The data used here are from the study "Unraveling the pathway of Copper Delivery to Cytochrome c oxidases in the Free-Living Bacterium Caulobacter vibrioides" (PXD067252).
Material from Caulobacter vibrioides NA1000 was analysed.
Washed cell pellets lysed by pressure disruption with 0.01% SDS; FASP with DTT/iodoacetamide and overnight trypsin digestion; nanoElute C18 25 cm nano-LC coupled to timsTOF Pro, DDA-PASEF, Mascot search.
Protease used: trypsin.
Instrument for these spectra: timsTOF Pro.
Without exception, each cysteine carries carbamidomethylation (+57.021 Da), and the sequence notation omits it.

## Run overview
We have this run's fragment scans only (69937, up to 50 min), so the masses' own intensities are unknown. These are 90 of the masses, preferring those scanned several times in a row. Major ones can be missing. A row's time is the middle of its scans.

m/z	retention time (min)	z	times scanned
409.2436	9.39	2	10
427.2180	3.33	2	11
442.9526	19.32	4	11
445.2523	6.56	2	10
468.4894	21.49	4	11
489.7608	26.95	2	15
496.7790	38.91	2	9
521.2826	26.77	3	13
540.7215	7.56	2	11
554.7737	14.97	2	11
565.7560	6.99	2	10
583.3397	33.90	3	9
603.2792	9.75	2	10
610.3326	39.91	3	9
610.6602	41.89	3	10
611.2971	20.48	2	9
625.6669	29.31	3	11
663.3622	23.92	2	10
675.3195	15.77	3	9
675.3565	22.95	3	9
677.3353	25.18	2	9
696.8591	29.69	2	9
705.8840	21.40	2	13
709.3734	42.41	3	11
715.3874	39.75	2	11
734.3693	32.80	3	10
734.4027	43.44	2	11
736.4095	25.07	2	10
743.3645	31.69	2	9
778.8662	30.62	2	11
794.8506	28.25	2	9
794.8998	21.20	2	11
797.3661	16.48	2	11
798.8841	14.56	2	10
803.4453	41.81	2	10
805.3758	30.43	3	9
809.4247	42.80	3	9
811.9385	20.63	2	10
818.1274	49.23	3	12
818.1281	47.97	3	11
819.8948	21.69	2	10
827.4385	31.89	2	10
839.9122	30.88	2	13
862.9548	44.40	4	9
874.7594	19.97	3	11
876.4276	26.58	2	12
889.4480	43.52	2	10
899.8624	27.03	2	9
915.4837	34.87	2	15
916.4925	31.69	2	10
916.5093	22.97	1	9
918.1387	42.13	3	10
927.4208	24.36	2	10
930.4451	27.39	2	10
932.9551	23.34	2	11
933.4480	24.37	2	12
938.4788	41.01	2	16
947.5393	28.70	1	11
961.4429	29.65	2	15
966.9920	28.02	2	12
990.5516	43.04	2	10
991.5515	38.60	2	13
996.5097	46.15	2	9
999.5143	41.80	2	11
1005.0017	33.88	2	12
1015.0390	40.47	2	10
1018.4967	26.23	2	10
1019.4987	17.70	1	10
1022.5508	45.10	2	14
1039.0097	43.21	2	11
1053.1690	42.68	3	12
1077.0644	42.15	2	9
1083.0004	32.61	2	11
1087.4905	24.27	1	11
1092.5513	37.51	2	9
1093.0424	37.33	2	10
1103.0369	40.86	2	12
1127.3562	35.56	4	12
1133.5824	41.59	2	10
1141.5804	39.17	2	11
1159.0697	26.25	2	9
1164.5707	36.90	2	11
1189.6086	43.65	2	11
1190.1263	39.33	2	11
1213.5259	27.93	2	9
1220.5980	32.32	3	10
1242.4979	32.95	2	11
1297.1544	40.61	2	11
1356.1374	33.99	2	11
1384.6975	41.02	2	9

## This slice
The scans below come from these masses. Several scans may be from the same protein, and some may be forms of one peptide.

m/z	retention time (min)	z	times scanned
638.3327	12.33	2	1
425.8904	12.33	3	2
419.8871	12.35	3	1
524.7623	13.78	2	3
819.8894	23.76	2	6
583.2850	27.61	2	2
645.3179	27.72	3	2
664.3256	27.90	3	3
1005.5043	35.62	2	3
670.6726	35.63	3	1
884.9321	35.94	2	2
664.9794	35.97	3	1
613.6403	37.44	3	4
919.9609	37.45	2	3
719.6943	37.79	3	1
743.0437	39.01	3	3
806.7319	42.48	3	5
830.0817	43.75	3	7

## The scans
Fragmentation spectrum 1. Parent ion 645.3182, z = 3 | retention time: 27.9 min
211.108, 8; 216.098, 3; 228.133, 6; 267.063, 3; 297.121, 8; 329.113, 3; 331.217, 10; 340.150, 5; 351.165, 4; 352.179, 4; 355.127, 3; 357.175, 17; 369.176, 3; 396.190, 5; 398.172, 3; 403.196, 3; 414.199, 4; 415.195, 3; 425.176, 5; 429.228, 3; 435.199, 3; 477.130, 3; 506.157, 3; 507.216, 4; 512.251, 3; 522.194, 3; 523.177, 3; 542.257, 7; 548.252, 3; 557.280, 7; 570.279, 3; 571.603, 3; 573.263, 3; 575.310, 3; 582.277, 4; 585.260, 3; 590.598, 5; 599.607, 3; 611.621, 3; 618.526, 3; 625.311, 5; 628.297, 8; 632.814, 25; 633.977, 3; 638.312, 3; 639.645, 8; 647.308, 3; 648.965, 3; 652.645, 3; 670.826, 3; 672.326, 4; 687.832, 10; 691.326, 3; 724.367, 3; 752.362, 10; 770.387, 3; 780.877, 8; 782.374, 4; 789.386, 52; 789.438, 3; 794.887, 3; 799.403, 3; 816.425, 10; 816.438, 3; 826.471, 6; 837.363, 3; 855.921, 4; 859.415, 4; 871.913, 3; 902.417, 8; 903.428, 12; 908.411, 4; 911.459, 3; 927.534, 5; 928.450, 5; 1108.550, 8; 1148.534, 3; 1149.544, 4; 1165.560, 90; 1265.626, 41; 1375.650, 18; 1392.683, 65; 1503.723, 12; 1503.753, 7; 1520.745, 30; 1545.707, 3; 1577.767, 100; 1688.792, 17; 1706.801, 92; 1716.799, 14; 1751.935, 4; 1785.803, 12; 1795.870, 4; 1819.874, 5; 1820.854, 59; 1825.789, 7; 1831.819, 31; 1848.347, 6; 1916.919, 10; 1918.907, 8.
Call: LNEGQQVGYELEQDRR (99%)
Protein: Cold shock protein (cspC, D9HP82)
Peak identities:
* 1577.767 = y13
* 1706.801 = y14
* 1165.560 = y9
* 1392.683 = y11
* 1820.854 = y15
* 789.386 = y13++
* 1520.745 = y12
* 632.814 = y10++
* 1375.650 = y11-NH3
* 357.175 = b3
* 1688.792 = y14-H2O
* 1503.723 = y12-NH3
* 331.217 = y2
* 752.362 = b7-NH3
* 687.832 = y11-H2O++
* 780.877 = y13-NH3++
* 211.108 = b2-NH3
* 639.645 = prec-NH3+++
* 902.417 = y15-NH3++
* 1108.550 = y8
* 542.257 = b5
* 557.280 = y4-NH3
* 228.133 = b2
* 928.450 = y7-NH3
* 396.190 = b4-H2O
* 340.150 = b3-NH3
* 414.199 = b4
* 352.179 = y5++
* 799.403 = y6-NH3
* 871.913 = b15-NH3++
* 429.228 = y3-NH3
* 816.438 = y6
* 1148.534 = y9-NH3

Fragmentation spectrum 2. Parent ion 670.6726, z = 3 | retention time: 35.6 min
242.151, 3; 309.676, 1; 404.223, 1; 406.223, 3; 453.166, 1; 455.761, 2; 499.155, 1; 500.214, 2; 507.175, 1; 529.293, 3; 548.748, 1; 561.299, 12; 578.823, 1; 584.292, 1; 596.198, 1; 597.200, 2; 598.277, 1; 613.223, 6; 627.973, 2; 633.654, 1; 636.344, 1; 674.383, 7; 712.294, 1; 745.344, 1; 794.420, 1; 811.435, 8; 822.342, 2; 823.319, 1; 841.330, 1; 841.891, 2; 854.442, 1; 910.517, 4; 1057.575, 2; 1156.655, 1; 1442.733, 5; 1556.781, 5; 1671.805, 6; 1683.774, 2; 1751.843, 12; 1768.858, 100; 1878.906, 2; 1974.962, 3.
Call: IQPDNGGGDVFVHISAVER (99%)
Protein: Cold shock protein (cspC, D9HP82)
Peak identities:
* 1768.858 = y17
* 561.299 = y5
* 1751.843 = y17-NH3
* 811.435 = y7
* 674.383 = y6
* 1671.805 = y16
* 1556.781 = y15
* 1442.733 = y14
* 910.517 = y8
* 406.223 = y7++
* 242.151 = b2
* 529.293 = y9++
* 455.761 = y8++
* 1878.906 = y18-H2O
* 1057.575 = y9
* 578.823 = y10++
* 1156.655 = y10
* 636.344 = y11++
* 794.420 = y7-NH3

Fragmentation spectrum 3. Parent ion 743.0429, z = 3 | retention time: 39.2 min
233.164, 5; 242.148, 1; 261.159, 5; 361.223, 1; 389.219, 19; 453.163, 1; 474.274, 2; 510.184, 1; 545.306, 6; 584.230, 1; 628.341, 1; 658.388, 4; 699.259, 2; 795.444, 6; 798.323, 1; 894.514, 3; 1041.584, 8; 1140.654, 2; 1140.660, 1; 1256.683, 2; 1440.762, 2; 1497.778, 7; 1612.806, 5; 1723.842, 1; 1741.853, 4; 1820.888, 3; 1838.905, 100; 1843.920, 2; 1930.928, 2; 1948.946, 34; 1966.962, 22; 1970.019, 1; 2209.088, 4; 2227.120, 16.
Call: FIQPEDGGQDVFVHIAAVER (99%)
Protein: Cold shock protein (cspC, D9HP82)
Peak identities:
* 1838.905 = y17
* 1948.946 = y18-H2O
* 1966.962 = y18
* 389.219 = b3
* 2227.120 = prec
* 1041.584 = y9
* 1497.778 = y14
* 545.306 = y5
* 795.444 = y7
* 1612.806 = y15
* 233.164 = a2
* 261.159 = b2
* 658.388 = y6
* 1741.853 = y16
* 894.514 = y8
* 1820.888 = y17-H2O
* 1140.654 = y10
* 1440.762 = y13
* 584.230 = int. PEDGGQ
* 628.341 = y11++
* 1723.842 = y16-H2O
* 361.223 = a3
* 242.148 = int. IQ

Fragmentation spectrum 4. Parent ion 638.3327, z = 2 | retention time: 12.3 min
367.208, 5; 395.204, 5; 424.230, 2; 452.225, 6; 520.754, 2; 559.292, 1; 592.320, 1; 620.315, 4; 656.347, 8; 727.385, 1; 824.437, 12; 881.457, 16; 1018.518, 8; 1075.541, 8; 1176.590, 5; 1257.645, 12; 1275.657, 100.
Call: VTGHGPAPAGGGAAR (99%)
Protein: Cold shock protein (cspC, D9HP82)
Peak identities:
* 1275.657 = prec
* 881.457 = y11
* 824.437 = y10
* 1018.518 = y12
* 656.347 = y8
* 1075.541 = y13
* 452.225 = b5
* 1176.590 = y14
* 395.204 = b4
* 367.208 = a4
* 620.315 = b7
* 424.230 = a5
* 727.385 = y9
* 559.292 = y7
* 592.320 = a7

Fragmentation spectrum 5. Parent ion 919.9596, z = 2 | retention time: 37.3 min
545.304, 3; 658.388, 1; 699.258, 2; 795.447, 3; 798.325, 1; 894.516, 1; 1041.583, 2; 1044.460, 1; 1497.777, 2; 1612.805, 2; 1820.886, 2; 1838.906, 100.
Against scan 3, this peptide measures about 388.20 Da lighter. Shared peaks include scan 3's y5, y6, y7, y8, y9, y14 and y15.
Call: PEDGGQDVFVHIAAVER (99%)
Protein: Cold shock protein (cspC, D9HP82)
Peak identities:
* 1838.906 = prec
* 795.447 = y7
* 545.304 = y5
* 1497.777 = y14
* 1041.583 = y9
* 699.258 = b7
* 1612.805 = y15
* 894.516 = y8
* 798.325 = b8
* 1044.460 = b10
* 658.388 = y6

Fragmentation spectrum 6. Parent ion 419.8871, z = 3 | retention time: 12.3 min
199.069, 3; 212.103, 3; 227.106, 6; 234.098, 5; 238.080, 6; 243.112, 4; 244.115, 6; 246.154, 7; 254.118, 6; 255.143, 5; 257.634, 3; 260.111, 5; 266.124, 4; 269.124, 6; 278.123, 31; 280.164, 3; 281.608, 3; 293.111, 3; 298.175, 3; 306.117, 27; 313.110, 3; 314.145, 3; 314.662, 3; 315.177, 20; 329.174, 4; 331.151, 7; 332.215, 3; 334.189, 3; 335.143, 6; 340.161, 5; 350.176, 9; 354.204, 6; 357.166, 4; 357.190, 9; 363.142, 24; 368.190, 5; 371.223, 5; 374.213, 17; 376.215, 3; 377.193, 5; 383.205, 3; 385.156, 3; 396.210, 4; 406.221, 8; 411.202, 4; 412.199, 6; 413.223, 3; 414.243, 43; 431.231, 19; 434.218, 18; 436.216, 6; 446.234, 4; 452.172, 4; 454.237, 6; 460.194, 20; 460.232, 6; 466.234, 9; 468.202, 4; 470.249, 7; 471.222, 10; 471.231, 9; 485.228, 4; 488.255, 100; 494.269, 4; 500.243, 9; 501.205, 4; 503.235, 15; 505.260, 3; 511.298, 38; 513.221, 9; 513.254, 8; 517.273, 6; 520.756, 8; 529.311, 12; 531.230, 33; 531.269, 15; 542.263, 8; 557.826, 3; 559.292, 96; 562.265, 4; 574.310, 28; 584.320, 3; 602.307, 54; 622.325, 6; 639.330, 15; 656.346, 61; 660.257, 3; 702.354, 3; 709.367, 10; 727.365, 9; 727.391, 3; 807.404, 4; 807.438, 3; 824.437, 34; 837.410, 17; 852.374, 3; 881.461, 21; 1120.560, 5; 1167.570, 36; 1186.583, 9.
Against scan 4, this peptide measures about 18.01 Da lighter. Recurring here: scan 4's y7, y8, y9, y10 and y11. Moved by the same mass: scan 4's b4 to 377.193, b5 to 434.218, b7 to 602.307.
Call: VT(-18.01)GHGPAPAGGGAAR (85%)
Protein: Cold shock protein (cspC, D9HP82)
Peak identities:
* 488.255 = y6
* 559.292 = y7
* 656.346 = y8
* 602.307 = b7
* 824.437 = y10
* 278.123 = int. T(-18.01)GH
* 574.310 = a7
* 881.461 = y11
* 431.231 = y5
* 434.218 = b5
* 374.213 = y4
* 531.269 = b6
* 639.330 = y8-NH3
* 350.176 = b8++
* 357.190 = y4-NH3
* 471.231 = b12++
* 542.263 = b14++
* 406.221 = a5
* 513.254 = b6-H2O
* 246.154 = y2
* 335.143 = int. T(-18.01)GHG
* 340.161 = int. PAGGG
* 377.193 = b4
* 260.111 = int. T(-18.01)GH-H2O
* 807.404 = y10-NH3
* 727.391 = y9

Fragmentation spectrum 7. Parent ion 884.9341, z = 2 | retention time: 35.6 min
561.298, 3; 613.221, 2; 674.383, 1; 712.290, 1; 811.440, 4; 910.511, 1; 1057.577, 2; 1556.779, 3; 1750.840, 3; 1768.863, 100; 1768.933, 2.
Compared with scan 2, this peptide measures about 241.14 Da lighter. The peaks in common include that scan's y5, y6, y7, y8, y9 and y15.
Call: PDNGGGDVFVHISAVER (90%)
Protein: Cold shock protein (cspC, D9HP82)
Peak identities:
* 1768.863 = prec
* 811.440 = y7
* 561.298 = y5
* 1556.779 = y15
* 1057.577 = y9
* 613.221 = b7
* 674.383 = y6
* 910.511 = y8
* 712.290 = b8

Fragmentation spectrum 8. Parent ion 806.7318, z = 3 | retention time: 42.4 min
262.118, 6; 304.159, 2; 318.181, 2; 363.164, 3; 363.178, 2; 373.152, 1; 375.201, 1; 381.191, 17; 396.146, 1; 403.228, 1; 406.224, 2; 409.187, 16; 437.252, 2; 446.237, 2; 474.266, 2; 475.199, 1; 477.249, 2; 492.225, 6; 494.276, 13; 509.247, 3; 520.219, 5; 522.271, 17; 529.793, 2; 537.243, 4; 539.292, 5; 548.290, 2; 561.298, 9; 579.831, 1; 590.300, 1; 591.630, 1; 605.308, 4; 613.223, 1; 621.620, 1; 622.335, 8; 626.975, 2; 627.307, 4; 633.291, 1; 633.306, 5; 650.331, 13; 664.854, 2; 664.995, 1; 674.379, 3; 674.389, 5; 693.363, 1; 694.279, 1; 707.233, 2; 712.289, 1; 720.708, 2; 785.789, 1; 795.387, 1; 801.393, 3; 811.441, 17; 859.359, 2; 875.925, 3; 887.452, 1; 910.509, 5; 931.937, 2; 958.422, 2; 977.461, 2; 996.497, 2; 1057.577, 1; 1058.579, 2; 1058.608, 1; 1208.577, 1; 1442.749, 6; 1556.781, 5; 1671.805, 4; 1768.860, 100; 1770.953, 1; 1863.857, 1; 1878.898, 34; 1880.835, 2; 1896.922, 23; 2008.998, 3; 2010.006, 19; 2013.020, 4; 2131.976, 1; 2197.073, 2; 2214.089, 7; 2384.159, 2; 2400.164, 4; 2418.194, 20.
Against scan 2, the neutral mass is about 408.18 Da heavier. The peaks in common include that scan's y7, y7++, y8, y9, y14, y15, y16 and y17. Shifted by that mass: that scan's b2 to 650.331 (b6 here).
Call: GFGFIQPDNGGGDVFVHISAVER (99%)
Protein: Cold shock protein (cspC, D9HP82)
Peak identities:
* 1768.860 = y17
* 1878.898 = y18-H2O
* 1896.922 = y18
* 2418.194 = prec
* 2010.006 = y19
* 381.191 = a4
* 811.441 = y7
* 522.271 = b5
* 409.187 = b4
* 650.331 = b6
* 494.276 = a5
* 561.298 = y5
* 622.335 = a6
* 2214.089 = y21
* 1442.749 = y14
* 262.118 = b3
* 910.509 = y8
* 633.306 = b6-NH3
* 1556.781 = y15
* 1671.805 = y16
* 674.379 = y6
* 875.925 = y17-H2O++
* 664.854 = y12++
* 474.266 = y4
* 318.181 = int. GFI
* 406.224 = y7++
* 446.237 = int. GFIQ
* 996.497 = y19-H2O++
* 437.252 = int. VHIS
* 2197.073 = y21-NH3
* 304.159 = y2
* 1057.577 = y9
* 403.228 = y3
* 693.363 = y13++

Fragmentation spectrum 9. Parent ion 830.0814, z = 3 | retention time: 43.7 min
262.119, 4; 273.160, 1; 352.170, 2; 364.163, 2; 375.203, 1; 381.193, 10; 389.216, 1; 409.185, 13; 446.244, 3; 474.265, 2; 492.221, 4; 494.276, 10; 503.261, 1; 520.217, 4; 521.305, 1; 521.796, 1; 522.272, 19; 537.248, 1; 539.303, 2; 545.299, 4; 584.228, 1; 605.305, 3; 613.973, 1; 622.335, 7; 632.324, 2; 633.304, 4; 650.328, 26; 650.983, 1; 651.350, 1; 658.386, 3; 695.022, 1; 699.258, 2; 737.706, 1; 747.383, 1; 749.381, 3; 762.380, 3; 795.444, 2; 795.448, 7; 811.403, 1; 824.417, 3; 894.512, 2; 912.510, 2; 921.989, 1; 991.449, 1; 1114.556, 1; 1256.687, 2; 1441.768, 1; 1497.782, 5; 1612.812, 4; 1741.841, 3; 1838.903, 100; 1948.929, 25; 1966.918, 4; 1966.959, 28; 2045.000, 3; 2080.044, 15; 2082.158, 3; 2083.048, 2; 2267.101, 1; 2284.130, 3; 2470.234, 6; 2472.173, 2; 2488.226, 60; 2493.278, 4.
Compared with scan 3, the neutral mass is about 261.12 Da heavier. Shared peaks include that scan's y6, y7, y8, y14, y15, y16, y17 and y18. Shifted by that mass: that scan's b2 to 522.272 (b5 here), b3 to 650.328 (b6 here).
Call: GFGFIQPEDGGQDVFVHIAAVER (99%)
Protein: Cold shock protein (cspC, D9HP82)
Peak identities:
* 1838.903 = y17
* 2488.226 = prec
* 1966.959 = y18
* 650.328 = b6
* 1948.929 = y18-H2O
* 522.272 = b5
* 2080.044 = y19
* 409.185 = b4
* 381.193 = a4
* 494.276 = a5
* 795.448 = y7
* 622.335 = a6
* 1497.782 = y14
* 262.119 = b3
* 1612.812 = y15
* 633.304 = b6-NH3
* 545.299 = y5
* 658.386 = y6
* 749.381 = y14++
* 824.417 = prec-NH3+++
* 2284.130 = y21
* 1741.841 = y16
* 474.265 = y4
* 632.324 = b6-H2O
* 894.512 = y8
* 991.449 = b9
* 584.228 = int. PEDGGQ
* 2267.101 = y21-NH3
* 389.216 = y7-H2O++
* 747.383 = b7
* 273.160 = y5++

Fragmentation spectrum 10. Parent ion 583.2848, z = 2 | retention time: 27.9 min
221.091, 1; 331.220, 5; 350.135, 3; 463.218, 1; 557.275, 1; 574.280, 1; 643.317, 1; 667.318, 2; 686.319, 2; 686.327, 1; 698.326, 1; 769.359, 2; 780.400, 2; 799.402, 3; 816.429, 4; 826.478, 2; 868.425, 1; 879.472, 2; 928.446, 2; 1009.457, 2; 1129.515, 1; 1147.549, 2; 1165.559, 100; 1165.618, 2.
Call: GYELEQDRR (99%)
Protein: Cold shock protein (cspC, D9HP82)
Peak identities:
* 1165.559 = prec
* 331.220 = y2
* 816.429 = y6
* 799.402 = y6-NH3
* 350.135 = b3
* 686.319 = y5-NH3
* 928.446 = y7-NH3
* 557.275 = y4-NH3
* 574.280 = prec-H2O++
* 221.091 = b2
* 463.218 = b4

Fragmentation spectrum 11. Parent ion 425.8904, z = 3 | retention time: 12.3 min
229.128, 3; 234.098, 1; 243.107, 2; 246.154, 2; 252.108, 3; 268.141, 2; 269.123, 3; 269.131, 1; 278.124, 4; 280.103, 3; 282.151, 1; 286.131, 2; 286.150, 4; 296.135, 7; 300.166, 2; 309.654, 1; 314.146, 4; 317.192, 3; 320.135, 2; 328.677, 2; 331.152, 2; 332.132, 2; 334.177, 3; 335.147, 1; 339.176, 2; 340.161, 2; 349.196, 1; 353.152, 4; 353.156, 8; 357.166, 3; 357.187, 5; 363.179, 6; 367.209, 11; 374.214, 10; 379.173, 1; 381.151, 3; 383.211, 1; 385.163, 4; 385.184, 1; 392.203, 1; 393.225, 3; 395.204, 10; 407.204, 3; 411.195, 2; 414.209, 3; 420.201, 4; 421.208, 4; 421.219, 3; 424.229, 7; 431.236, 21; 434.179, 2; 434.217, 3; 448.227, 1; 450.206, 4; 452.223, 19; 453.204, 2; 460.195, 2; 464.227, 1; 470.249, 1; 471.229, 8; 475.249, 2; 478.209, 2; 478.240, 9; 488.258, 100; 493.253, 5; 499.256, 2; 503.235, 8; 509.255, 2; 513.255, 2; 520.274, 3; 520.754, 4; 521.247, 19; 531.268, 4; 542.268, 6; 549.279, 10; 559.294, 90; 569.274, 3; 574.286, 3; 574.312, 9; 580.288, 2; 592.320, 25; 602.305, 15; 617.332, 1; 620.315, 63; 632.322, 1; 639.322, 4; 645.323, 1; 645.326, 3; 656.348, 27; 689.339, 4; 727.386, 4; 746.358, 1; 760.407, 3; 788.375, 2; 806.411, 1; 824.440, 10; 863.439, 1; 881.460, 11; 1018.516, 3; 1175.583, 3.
The same neutral mass as scan 4, at another charge and at about the same time. Shared peaks include that scan's b5, b7, y7, y8, y9, y10, y11 and y12.
Call: VTGHGPAPAGGGAAR (99%)
Protein: Cold shock protein (cspC, D9HP82)
Peak identities:
* 488.258 = y6
* 559.294 = y7
* 620.315 = b7
* 656.348 = y8
* 592.320 = a7
* 431.236 = y5
* 452.223 = b5
* 602.305 = b7-H2O
* 881.460 = y11
* 367.209 = a4
* 395.204 = b4
* 824.440 = y10
* 549.279 = b6
* 374.214 = y4
* 353.156 = int. TGHG
* 471.229 = y6-NH3
* 424.229 = a5
* 296.135 = int. TGH
* 363.179 = int. HGPA
* 542.268 = y7-NH3
* 357.187 = y4-NH3
* 531.268 = b6-H2O
* 727.386 = y9
* 278.124 = int. TGH-H2O
* 639.322 = y8-NH3
* 414.209 = y5-NH3
* 434.217 = b5-H2O
* 1018.516 = y12
* 252.108 = int. GHG
* 317.192 = y3
* 229.128 = y2-NH3
* 246.154 = y2
* 340.161 = int. PAGGG
* 328.677 = y8++
* 300.166 = y3-NH3
* 243.107 = int. AGGG
* 580.288 = y14-NH3++

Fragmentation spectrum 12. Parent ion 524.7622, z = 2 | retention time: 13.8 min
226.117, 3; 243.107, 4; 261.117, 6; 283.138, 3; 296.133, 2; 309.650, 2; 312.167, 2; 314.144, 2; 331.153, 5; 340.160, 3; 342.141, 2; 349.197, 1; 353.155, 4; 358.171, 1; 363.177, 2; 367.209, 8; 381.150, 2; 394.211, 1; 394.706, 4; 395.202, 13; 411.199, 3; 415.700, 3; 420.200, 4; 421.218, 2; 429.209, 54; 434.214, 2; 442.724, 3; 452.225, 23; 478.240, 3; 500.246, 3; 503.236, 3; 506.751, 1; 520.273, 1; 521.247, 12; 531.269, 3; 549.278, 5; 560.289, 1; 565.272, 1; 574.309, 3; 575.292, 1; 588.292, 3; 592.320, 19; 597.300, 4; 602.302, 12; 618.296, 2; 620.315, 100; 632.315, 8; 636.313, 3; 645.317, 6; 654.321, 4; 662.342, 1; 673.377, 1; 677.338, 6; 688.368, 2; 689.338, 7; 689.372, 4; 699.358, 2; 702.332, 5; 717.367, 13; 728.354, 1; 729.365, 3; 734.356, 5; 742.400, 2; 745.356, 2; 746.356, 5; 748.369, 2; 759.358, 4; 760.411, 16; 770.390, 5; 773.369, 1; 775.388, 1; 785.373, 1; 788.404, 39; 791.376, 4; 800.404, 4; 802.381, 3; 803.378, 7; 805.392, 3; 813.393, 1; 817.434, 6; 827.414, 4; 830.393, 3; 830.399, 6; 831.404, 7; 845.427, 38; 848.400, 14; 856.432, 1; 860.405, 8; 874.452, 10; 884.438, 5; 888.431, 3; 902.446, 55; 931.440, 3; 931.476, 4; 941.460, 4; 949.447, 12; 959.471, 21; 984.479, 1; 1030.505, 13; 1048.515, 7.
Against scan 11, this peptide measures about 227.14 Da lighter. Recurring here: that scan's b4, b5, b6 and b7. Shifted by that mass: scan 11's y6 to 261.117 (y4 here), y8 to 429.209 (y6 here), y9 to 500.246 (y7 here), y10 to 597.300 (y8 here), y11 to 654.321 (y9 here).
Call: VTGHGPAPAGGGA (99%)
Protein: Cold shock protein (cspC, D9HP82)
Peak identities:
* 620.315 = b7
* 902.446 = b11
* 429.209 = y6
* 788.404 = b9
* 845.427 = b10
* 452.225 = b5
* 959.471 = b12
* 592.320 = a7
* 760.411 = a9
* 848.400 = y11
* 717.367 = b8
* 395.202 = b4
* 949.447 = y12
* 602.302 = b7-H2O
* 874.452 = a11
* 367.209 = a4
* 1048.515 = prec
* 261.117 = y4
* 817.434 = a10
* 770.390 = b9-H2O
* 549.278 = b6
* 884.438 = b11-H2O
* 597.300 = y8
* 689.372 = a8
* 827.414 = b10-H2O
* 654.321 = y9
* 791.376 = y10
* 941.460 = b12-H2O
* 243.107 = y4-H2O
* 394.706 = b9++
* 353.155 = int. TGHG
* 931.476 = a12
* 500.246 = y7
* 531.269 = b6-H2O
* 283.138 = int. PAGG
* 931.440 = y12-H2O
* 340.160 = int. PAGGG
* 442.724 = b11-H2O++
* 226.117 = int. GPA
* 434.214 = b5-H2O
* 363.177 = int. HGPA
* 699.358 = b8-H2O
* 296.133 = int. TGH
* 394.211 = int. PAPAG

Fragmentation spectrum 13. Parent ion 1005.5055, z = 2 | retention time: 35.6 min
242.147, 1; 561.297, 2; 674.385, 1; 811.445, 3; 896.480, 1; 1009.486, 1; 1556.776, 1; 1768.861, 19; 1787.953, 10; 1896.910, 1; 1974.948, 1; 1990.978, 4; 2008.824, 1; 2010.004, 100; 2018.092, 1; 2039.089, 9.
Same neutral mass as scan 2, at another charge and at about the same time. Recurring here: that scan's b2, y5, y6, y7, y15 and y17.
Call: IQPDNGGGDVFVHISAVER (90%)
Protein: Cold shock protein (cspC, D9HP82)
Peak identities:
* 2010.004 = prec
* 1768.861 = y17
* 811.445 = y7
* 561.297 = y5
* 674.385 = y6
* 1556.776 = y15
* 1896.910 = y18
* 242.147 = b2

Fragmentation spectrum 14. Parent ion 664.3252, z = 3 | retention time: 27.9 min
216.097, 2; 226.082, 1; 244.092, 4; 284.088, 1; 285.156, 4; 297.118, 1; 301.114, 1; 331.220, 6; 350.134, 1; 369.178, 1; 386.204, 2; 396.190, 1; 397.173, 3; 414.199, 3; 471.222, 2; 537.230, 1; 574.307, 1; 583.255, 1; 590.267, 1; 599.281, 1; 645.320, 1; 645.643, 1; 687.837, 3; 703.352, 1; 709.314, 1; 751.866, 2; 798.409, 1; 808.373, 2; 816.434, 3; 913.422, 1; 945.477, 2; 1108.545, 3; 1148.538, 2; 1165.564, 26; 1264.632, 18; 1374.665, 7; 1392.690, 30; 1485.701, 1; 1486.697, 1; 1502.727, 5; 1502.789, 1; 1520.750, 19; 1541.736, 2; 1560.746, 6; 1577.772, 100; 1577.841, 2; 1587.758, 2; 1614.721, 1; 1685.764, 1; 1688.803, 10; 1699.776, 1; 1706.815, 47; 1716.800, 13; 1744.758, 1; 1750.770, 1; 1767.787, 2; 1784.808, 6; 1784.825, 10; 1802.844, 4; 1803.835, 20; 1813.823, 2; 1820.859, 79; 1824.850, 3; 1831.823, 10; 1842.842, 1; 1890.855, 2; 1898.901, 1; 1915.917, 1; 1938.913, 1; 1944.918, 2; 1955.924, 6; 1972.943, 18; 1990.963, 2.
Relative to scan 1, the neutral mass is about 57.02 Da heavier. Recurring here: that scan's y6, y8, y9, y11, y12, y13, y14 and y15. Shifted by that mass: that scan's b2 to 285.156 (b3 here), b3 to 414.199 (b4 here), b4 to 471.222 (b5 here), b5 to 599.281 (b6 here).
Call: GLNEGQQVGYELEQDRR (99%)
Protein: Cold shock protein (cspC, D9HP82)
Peak identities:
* 1577.772 = y13
* 1820.859 = y15
* 1706.815 = y14
* 1392.690 = y11
* 1165.564 = y9
* 1803.835 = y15-NH3
* 1520.750 = y12
* 1264.632 = y10
* 1688.803 = y14-H2O
* 331.220 = y2
* 1560.746 = y13-NH3
* 1502.727 = y12-H2O
* 1802.844 = y15-H2O
* 285.156 = b3
* 244.092 = int. NE
* 414.199 = b4
* 816.434 = y6
* 687.837 = y11-H2O++
* 397.173 = b4-NH3
* 1108.545 = y8
* 751.866 = y12-H2O++
* 386.204 = a4
* 1990.963 = prec
* 1148.538 = y9-NH3
* 471.222 = b5
* 945.477 = y7
* 216.097 = int. NE-CO
* 1915.917 = y16-H2O
* 226.082 = int. NE-H2O
* 599.281 = b6
* 574.307 = y4
* 396.190 = b4-H2O
* 350.134 = int. GYE
* 301.114 = int. NEG
* 703.352 = y5
* 645.320 = y16+++

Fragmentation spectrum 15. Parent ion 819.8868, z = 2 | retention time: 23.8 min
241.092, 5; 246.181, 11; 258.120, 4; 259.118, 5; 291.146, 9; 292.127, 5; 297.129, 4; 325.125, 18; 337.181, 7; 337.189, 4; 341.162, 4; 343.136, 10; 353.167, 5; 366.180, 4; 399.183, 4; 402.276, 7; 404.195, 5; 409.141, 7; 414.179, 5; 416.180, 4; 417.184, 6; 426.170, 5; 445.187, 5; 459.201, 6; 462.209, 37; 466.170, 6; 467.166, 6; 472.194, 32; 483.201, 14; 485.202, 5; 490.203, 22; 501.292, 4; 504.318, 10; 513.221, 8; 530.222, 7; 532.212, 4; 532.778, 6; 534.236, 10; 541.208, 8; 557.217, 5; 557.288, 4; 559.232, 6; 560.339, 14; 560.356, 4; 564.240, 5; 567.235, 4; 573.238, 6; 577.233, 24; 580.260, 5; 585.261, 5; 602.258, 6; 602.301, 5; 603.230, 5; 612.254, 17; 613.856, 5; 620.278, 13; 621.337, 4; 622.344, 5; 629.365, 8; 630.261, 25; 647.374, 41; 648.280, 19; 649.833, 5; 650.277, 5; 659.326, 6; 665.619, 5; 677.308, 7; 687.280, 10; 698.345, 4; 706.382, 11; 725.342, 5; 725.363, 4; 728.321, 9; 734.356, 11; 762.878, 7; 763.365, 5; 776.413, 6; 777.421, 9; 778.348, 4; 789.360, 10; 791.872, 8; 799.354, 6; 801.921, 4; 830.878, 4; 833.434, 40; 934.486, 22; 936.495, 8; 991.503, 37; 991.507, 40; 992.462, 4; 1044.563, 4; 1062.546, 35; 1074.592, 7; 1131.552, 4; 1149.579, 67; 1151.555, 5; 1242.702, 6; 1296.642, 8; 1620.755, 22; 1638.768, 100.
Call: GGGGGGFSAGTGESGTGVVK (99%)
Protein: Cold shock protein (cspC, D9HP82)
Peak identities:
* 1638.768 = prec
* 1149.579 = y13
* 647.374 = y7
* 991.507 = y11
* 833.434 = y9
* 462.209 = a7
* 1062.546 = y12
* 472.194 = b7-H2O
* 630.261 = b9-H2O
* 577.233 = b8
* 490.203 = b7
* 934.486 = y10
* 648.280 = b9
* 325.125 = b6-H2O
* 560.339 = y6
* 620.278 = a9
* 734.356 = y17++
* 246.181 = y2
* 687.280 = b10-H2O
* 343.136 = b6
* 1296.642 = y14
* 629.365 = y7-H2O
* 402.276 = y4
* 762.878 = y18++
* 776.413 = y8
* 559.232 = b8-H2O
* 292.127 = int. GFS
* 725.342 = y17-H2O++
* 1131.552 = y13-H2O

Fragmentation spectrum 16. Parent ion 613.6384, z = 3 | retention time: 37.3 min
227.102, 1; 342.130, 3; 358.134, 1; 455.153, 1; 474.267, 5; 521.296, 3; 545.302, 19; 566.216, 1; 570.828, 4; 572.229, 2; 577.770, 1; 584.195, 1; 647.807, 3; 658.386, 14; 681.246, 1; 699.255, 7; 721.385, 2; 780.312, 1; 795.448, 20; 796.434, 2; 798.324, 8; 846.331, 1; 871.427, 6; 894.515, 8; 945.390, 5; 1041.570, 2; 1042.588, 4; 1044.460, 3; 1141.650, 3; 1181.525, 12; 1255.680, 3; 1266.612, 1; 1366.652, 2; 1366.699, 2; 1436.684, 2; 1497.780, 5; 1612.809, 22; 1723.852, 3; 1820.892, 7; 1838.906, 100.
The same neutral mass as scan 5, at another charge and at about the same time. Shared peaks include that scan's b10, y5, y6, y7, y8, y9, y14 and y15.
Call: PEDGGQDVFVHIAAVER (99%)
Protein: Cold shock protein (cspC, D9HP82)
Peak identities:
* 1838.906 = prec
* 1612.809 = y15
* 795.448 = y7
* 545.302 = y5
* 658.386 = y6
* 1181.525 = b11
* 894.515 = y8
* 798.324 = b8
* 699.255 = b7
* 871.427 = y16++
* 945.390 = b9
* 474.267 = y4
* 1497.780 = y14
* 570.828 = y10++
* 1044.460 = b10
* 1723.852 = y16-H2O
* 1255.680 = y11
* 647.807 = b12++
* 521.296 = y9++
* 342.130 = b3
* 1041.570 = y9
* 1436.684 = b14
* 1366.699 = y12-NH3
* 780.312 = b8-H2O
* 227.102 = b2
* 358.134 = int. DGGQ
* 566.216 = b6-H2O
* 681.246 = b7-H2O

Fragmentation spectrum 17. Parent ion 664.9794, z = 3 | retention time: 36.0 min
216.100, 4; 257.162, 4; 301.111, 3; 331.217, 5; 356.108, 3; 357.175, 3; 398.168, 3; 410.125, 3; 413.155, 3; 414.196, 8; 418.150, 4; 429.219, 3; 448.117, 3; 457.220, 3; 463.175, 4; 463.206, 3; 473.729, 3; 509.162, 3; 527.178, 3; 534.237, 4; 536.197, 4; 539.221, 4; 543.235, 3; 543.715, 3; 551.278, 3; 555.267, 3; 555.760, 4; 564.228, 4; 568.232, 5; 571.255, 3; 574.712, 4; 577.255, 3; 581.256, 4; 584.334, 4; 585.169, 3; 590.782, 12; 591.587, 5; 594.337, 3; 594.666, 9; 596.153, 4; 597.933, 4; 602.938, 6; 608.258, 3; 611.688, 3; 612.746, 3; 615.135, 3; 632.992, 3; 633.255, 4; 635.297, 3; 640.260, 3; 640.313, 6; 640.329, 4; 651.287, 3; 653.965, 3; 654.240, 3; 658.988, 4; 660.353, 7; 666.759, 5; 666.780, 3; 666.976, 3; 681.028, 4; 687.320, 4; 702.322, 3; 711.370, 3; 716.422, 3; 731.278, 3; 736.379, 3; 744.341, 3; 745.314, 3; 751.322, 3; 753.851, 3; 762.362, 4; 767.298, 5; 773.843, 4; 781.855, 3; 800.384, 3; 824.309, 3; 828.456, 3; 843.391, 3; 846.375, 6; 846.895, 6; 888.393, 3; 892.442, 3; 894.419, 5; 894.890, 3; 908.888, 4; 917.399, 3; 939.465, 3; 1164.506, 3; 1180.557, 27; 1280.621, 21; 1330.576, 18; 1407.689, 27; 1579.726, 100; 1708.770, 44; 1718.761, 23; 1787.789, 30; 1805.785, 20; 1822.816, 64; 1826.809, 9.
Call: GLNEGDQVAYELEEDRR (99%)
Protein: Cold shock protein (cspC, D9HP82)
Peak identities:
* 1579.726 = y13
* 1822.816 = y15
* 1708.770 = y14
* 1407.689 = y11
* 1180.557 = y9
* 1805.785 = y15-NH3
* 590.782 = y9++
* 414.196 = b4
* 640.313 = y10++
* 846.375 = y14-NH3++
* 331.217 = y2
* 568.232 = b6-H2O
* 257.162 = a3
* 301.111 = int. NEG
* 781.855 = y13-NH3++
* 357.175 = int. LNE
* 555.267 = y8++
* 800.384 = y6-NH3
* 473.729 = y7++
* 429.219 = y3-NH3

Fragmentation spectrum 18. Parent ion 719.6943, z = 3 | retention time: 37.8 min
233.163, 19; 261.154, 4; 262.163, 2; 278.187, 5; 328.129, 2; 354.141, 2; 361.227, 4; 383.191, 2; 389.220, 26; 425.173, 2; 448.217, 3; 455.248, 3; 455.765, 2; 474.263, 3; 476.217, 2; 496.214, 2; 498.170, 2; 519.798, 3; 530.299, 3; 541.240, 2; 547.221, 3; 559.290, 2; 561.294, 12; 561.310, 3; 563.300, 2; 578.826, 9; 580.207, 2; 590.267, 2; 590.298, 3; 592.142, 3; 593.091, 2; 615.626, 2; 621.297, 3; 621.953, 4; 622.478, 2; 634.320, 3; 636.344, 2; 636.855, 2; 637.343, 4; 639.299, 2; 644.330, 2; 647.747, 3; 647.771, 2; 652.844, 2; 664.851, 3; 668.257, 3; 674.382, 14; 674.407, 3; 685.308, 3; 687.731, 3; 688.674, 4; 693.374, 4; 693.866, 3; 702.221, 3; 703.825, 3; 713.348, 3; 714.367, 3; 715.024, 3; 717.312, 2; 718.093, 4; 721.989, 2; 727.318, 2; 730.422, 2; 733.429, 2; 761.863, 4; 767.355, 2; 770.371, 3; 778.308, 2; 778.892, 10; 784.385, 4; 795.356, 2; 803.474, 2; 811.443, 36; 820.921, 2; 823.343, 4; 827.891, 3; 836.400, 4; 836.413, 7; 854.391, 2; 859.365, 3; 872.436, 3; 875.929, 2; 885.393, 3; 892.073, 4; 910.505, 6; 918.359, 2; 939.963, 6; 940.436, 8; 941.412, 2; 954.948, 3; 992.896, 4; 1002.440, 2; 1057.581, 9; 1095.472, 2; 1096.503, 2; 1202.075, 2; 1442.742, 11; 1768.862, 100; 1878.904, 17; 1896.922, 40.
Against scan 13, this peptide measures about 147.06 Da heavier. Recurring here: scan 13's y5, y6, y7, y17 and y18. Moved by the same mass: scan 13's b2 to 389.220 (b3 here).
Call: FIQPDNGGGDVFVHISAVER (99%)
Protein: Cold shock protein (cspC, D9HP82)
Peak identities:
* 1768.862 = y17
* 1896.922 = y18
* 811.443 = y7
* 389.220 = b3
* 233.163 = a2
* 1878.904 = y18-H2O
* 674.382 = y6
* 561.294 = y5
* 1442.742 = y14
* 778.892 = y15++
* 1057.581 = y9
* 578.826 = y10++
* 940.436 = y18-NH3++
* 836.413 = y16++
* 910.505 = y8
* 939.963 = y18-H2O++
* 361.227 = a3
* 693.374 = y13++
* 664.851 = y12++
* 474.263 = y4
* 770.371 = y15-NH3++
* 713.348 = y14-NH3++
* 827.891 = y16-NH3++
* 875.929 = y17-H2O++
* 636.344 = y11++
* 455.765 = y8++

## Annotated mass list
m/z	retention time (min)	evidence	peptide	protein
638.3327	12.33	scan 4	VTGHGPAPAGGGAAR	cspC
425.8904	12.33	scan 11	VTGHGPAPAGGGAAR	cspC
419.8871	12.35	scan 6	VT(-18.01)GHGPAPAGGGAAR	cspC
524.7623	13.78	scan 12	VTGHGPAPAGGGA	cspC
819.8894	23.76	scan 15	GGGGGGFSAGTGESGTGVVK	cspC
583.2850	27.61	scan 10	GYELEQDRR	cspC
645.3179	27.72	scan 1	LNEGQQVGYELEQDRR	cspC
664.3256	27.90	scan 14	GLNEGQQVGYELEQDRR	cspC
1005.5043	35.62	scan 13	IQPDNGGGDVFVHISAVER	cspC
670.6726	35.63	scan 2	IQPDNGGGDVFVHISAVER	cspC
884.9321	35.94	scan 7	PDNGGGDVFVHISAVER	cspC
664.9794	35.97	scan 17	GLNEGDQVAYELEEDRR	cspC
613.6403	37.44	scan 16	PEDGGQDVFVHIAAVER	cspC
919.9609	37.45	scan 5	PEDGGQDVFVHIAAVER	cspC
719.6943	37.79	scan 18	FIQPDNGGGDVFVHISAVER	cspC
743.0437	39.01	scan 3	FIQPEDGGQDVFVHIAAVER	cspC
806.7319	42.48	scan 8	GFGFIQPDNGGGDVFVHISAVER	cspC
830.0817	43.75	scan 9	GFGFIQPEDGGQDVFVHIAAVER	cspC

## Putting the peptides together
- Scans 1, 2, 3, 4, 5, 6, 7, 8, 9, 10, 11, 12, 13, 14, 15, 16, 17 and 18: 14 peptides of Cold shock protein (cspC, D9HP82). These scans cover residues 14-36, 41-57, 68-82, 95-114, 121-143 and 148-164 of its 176 residues.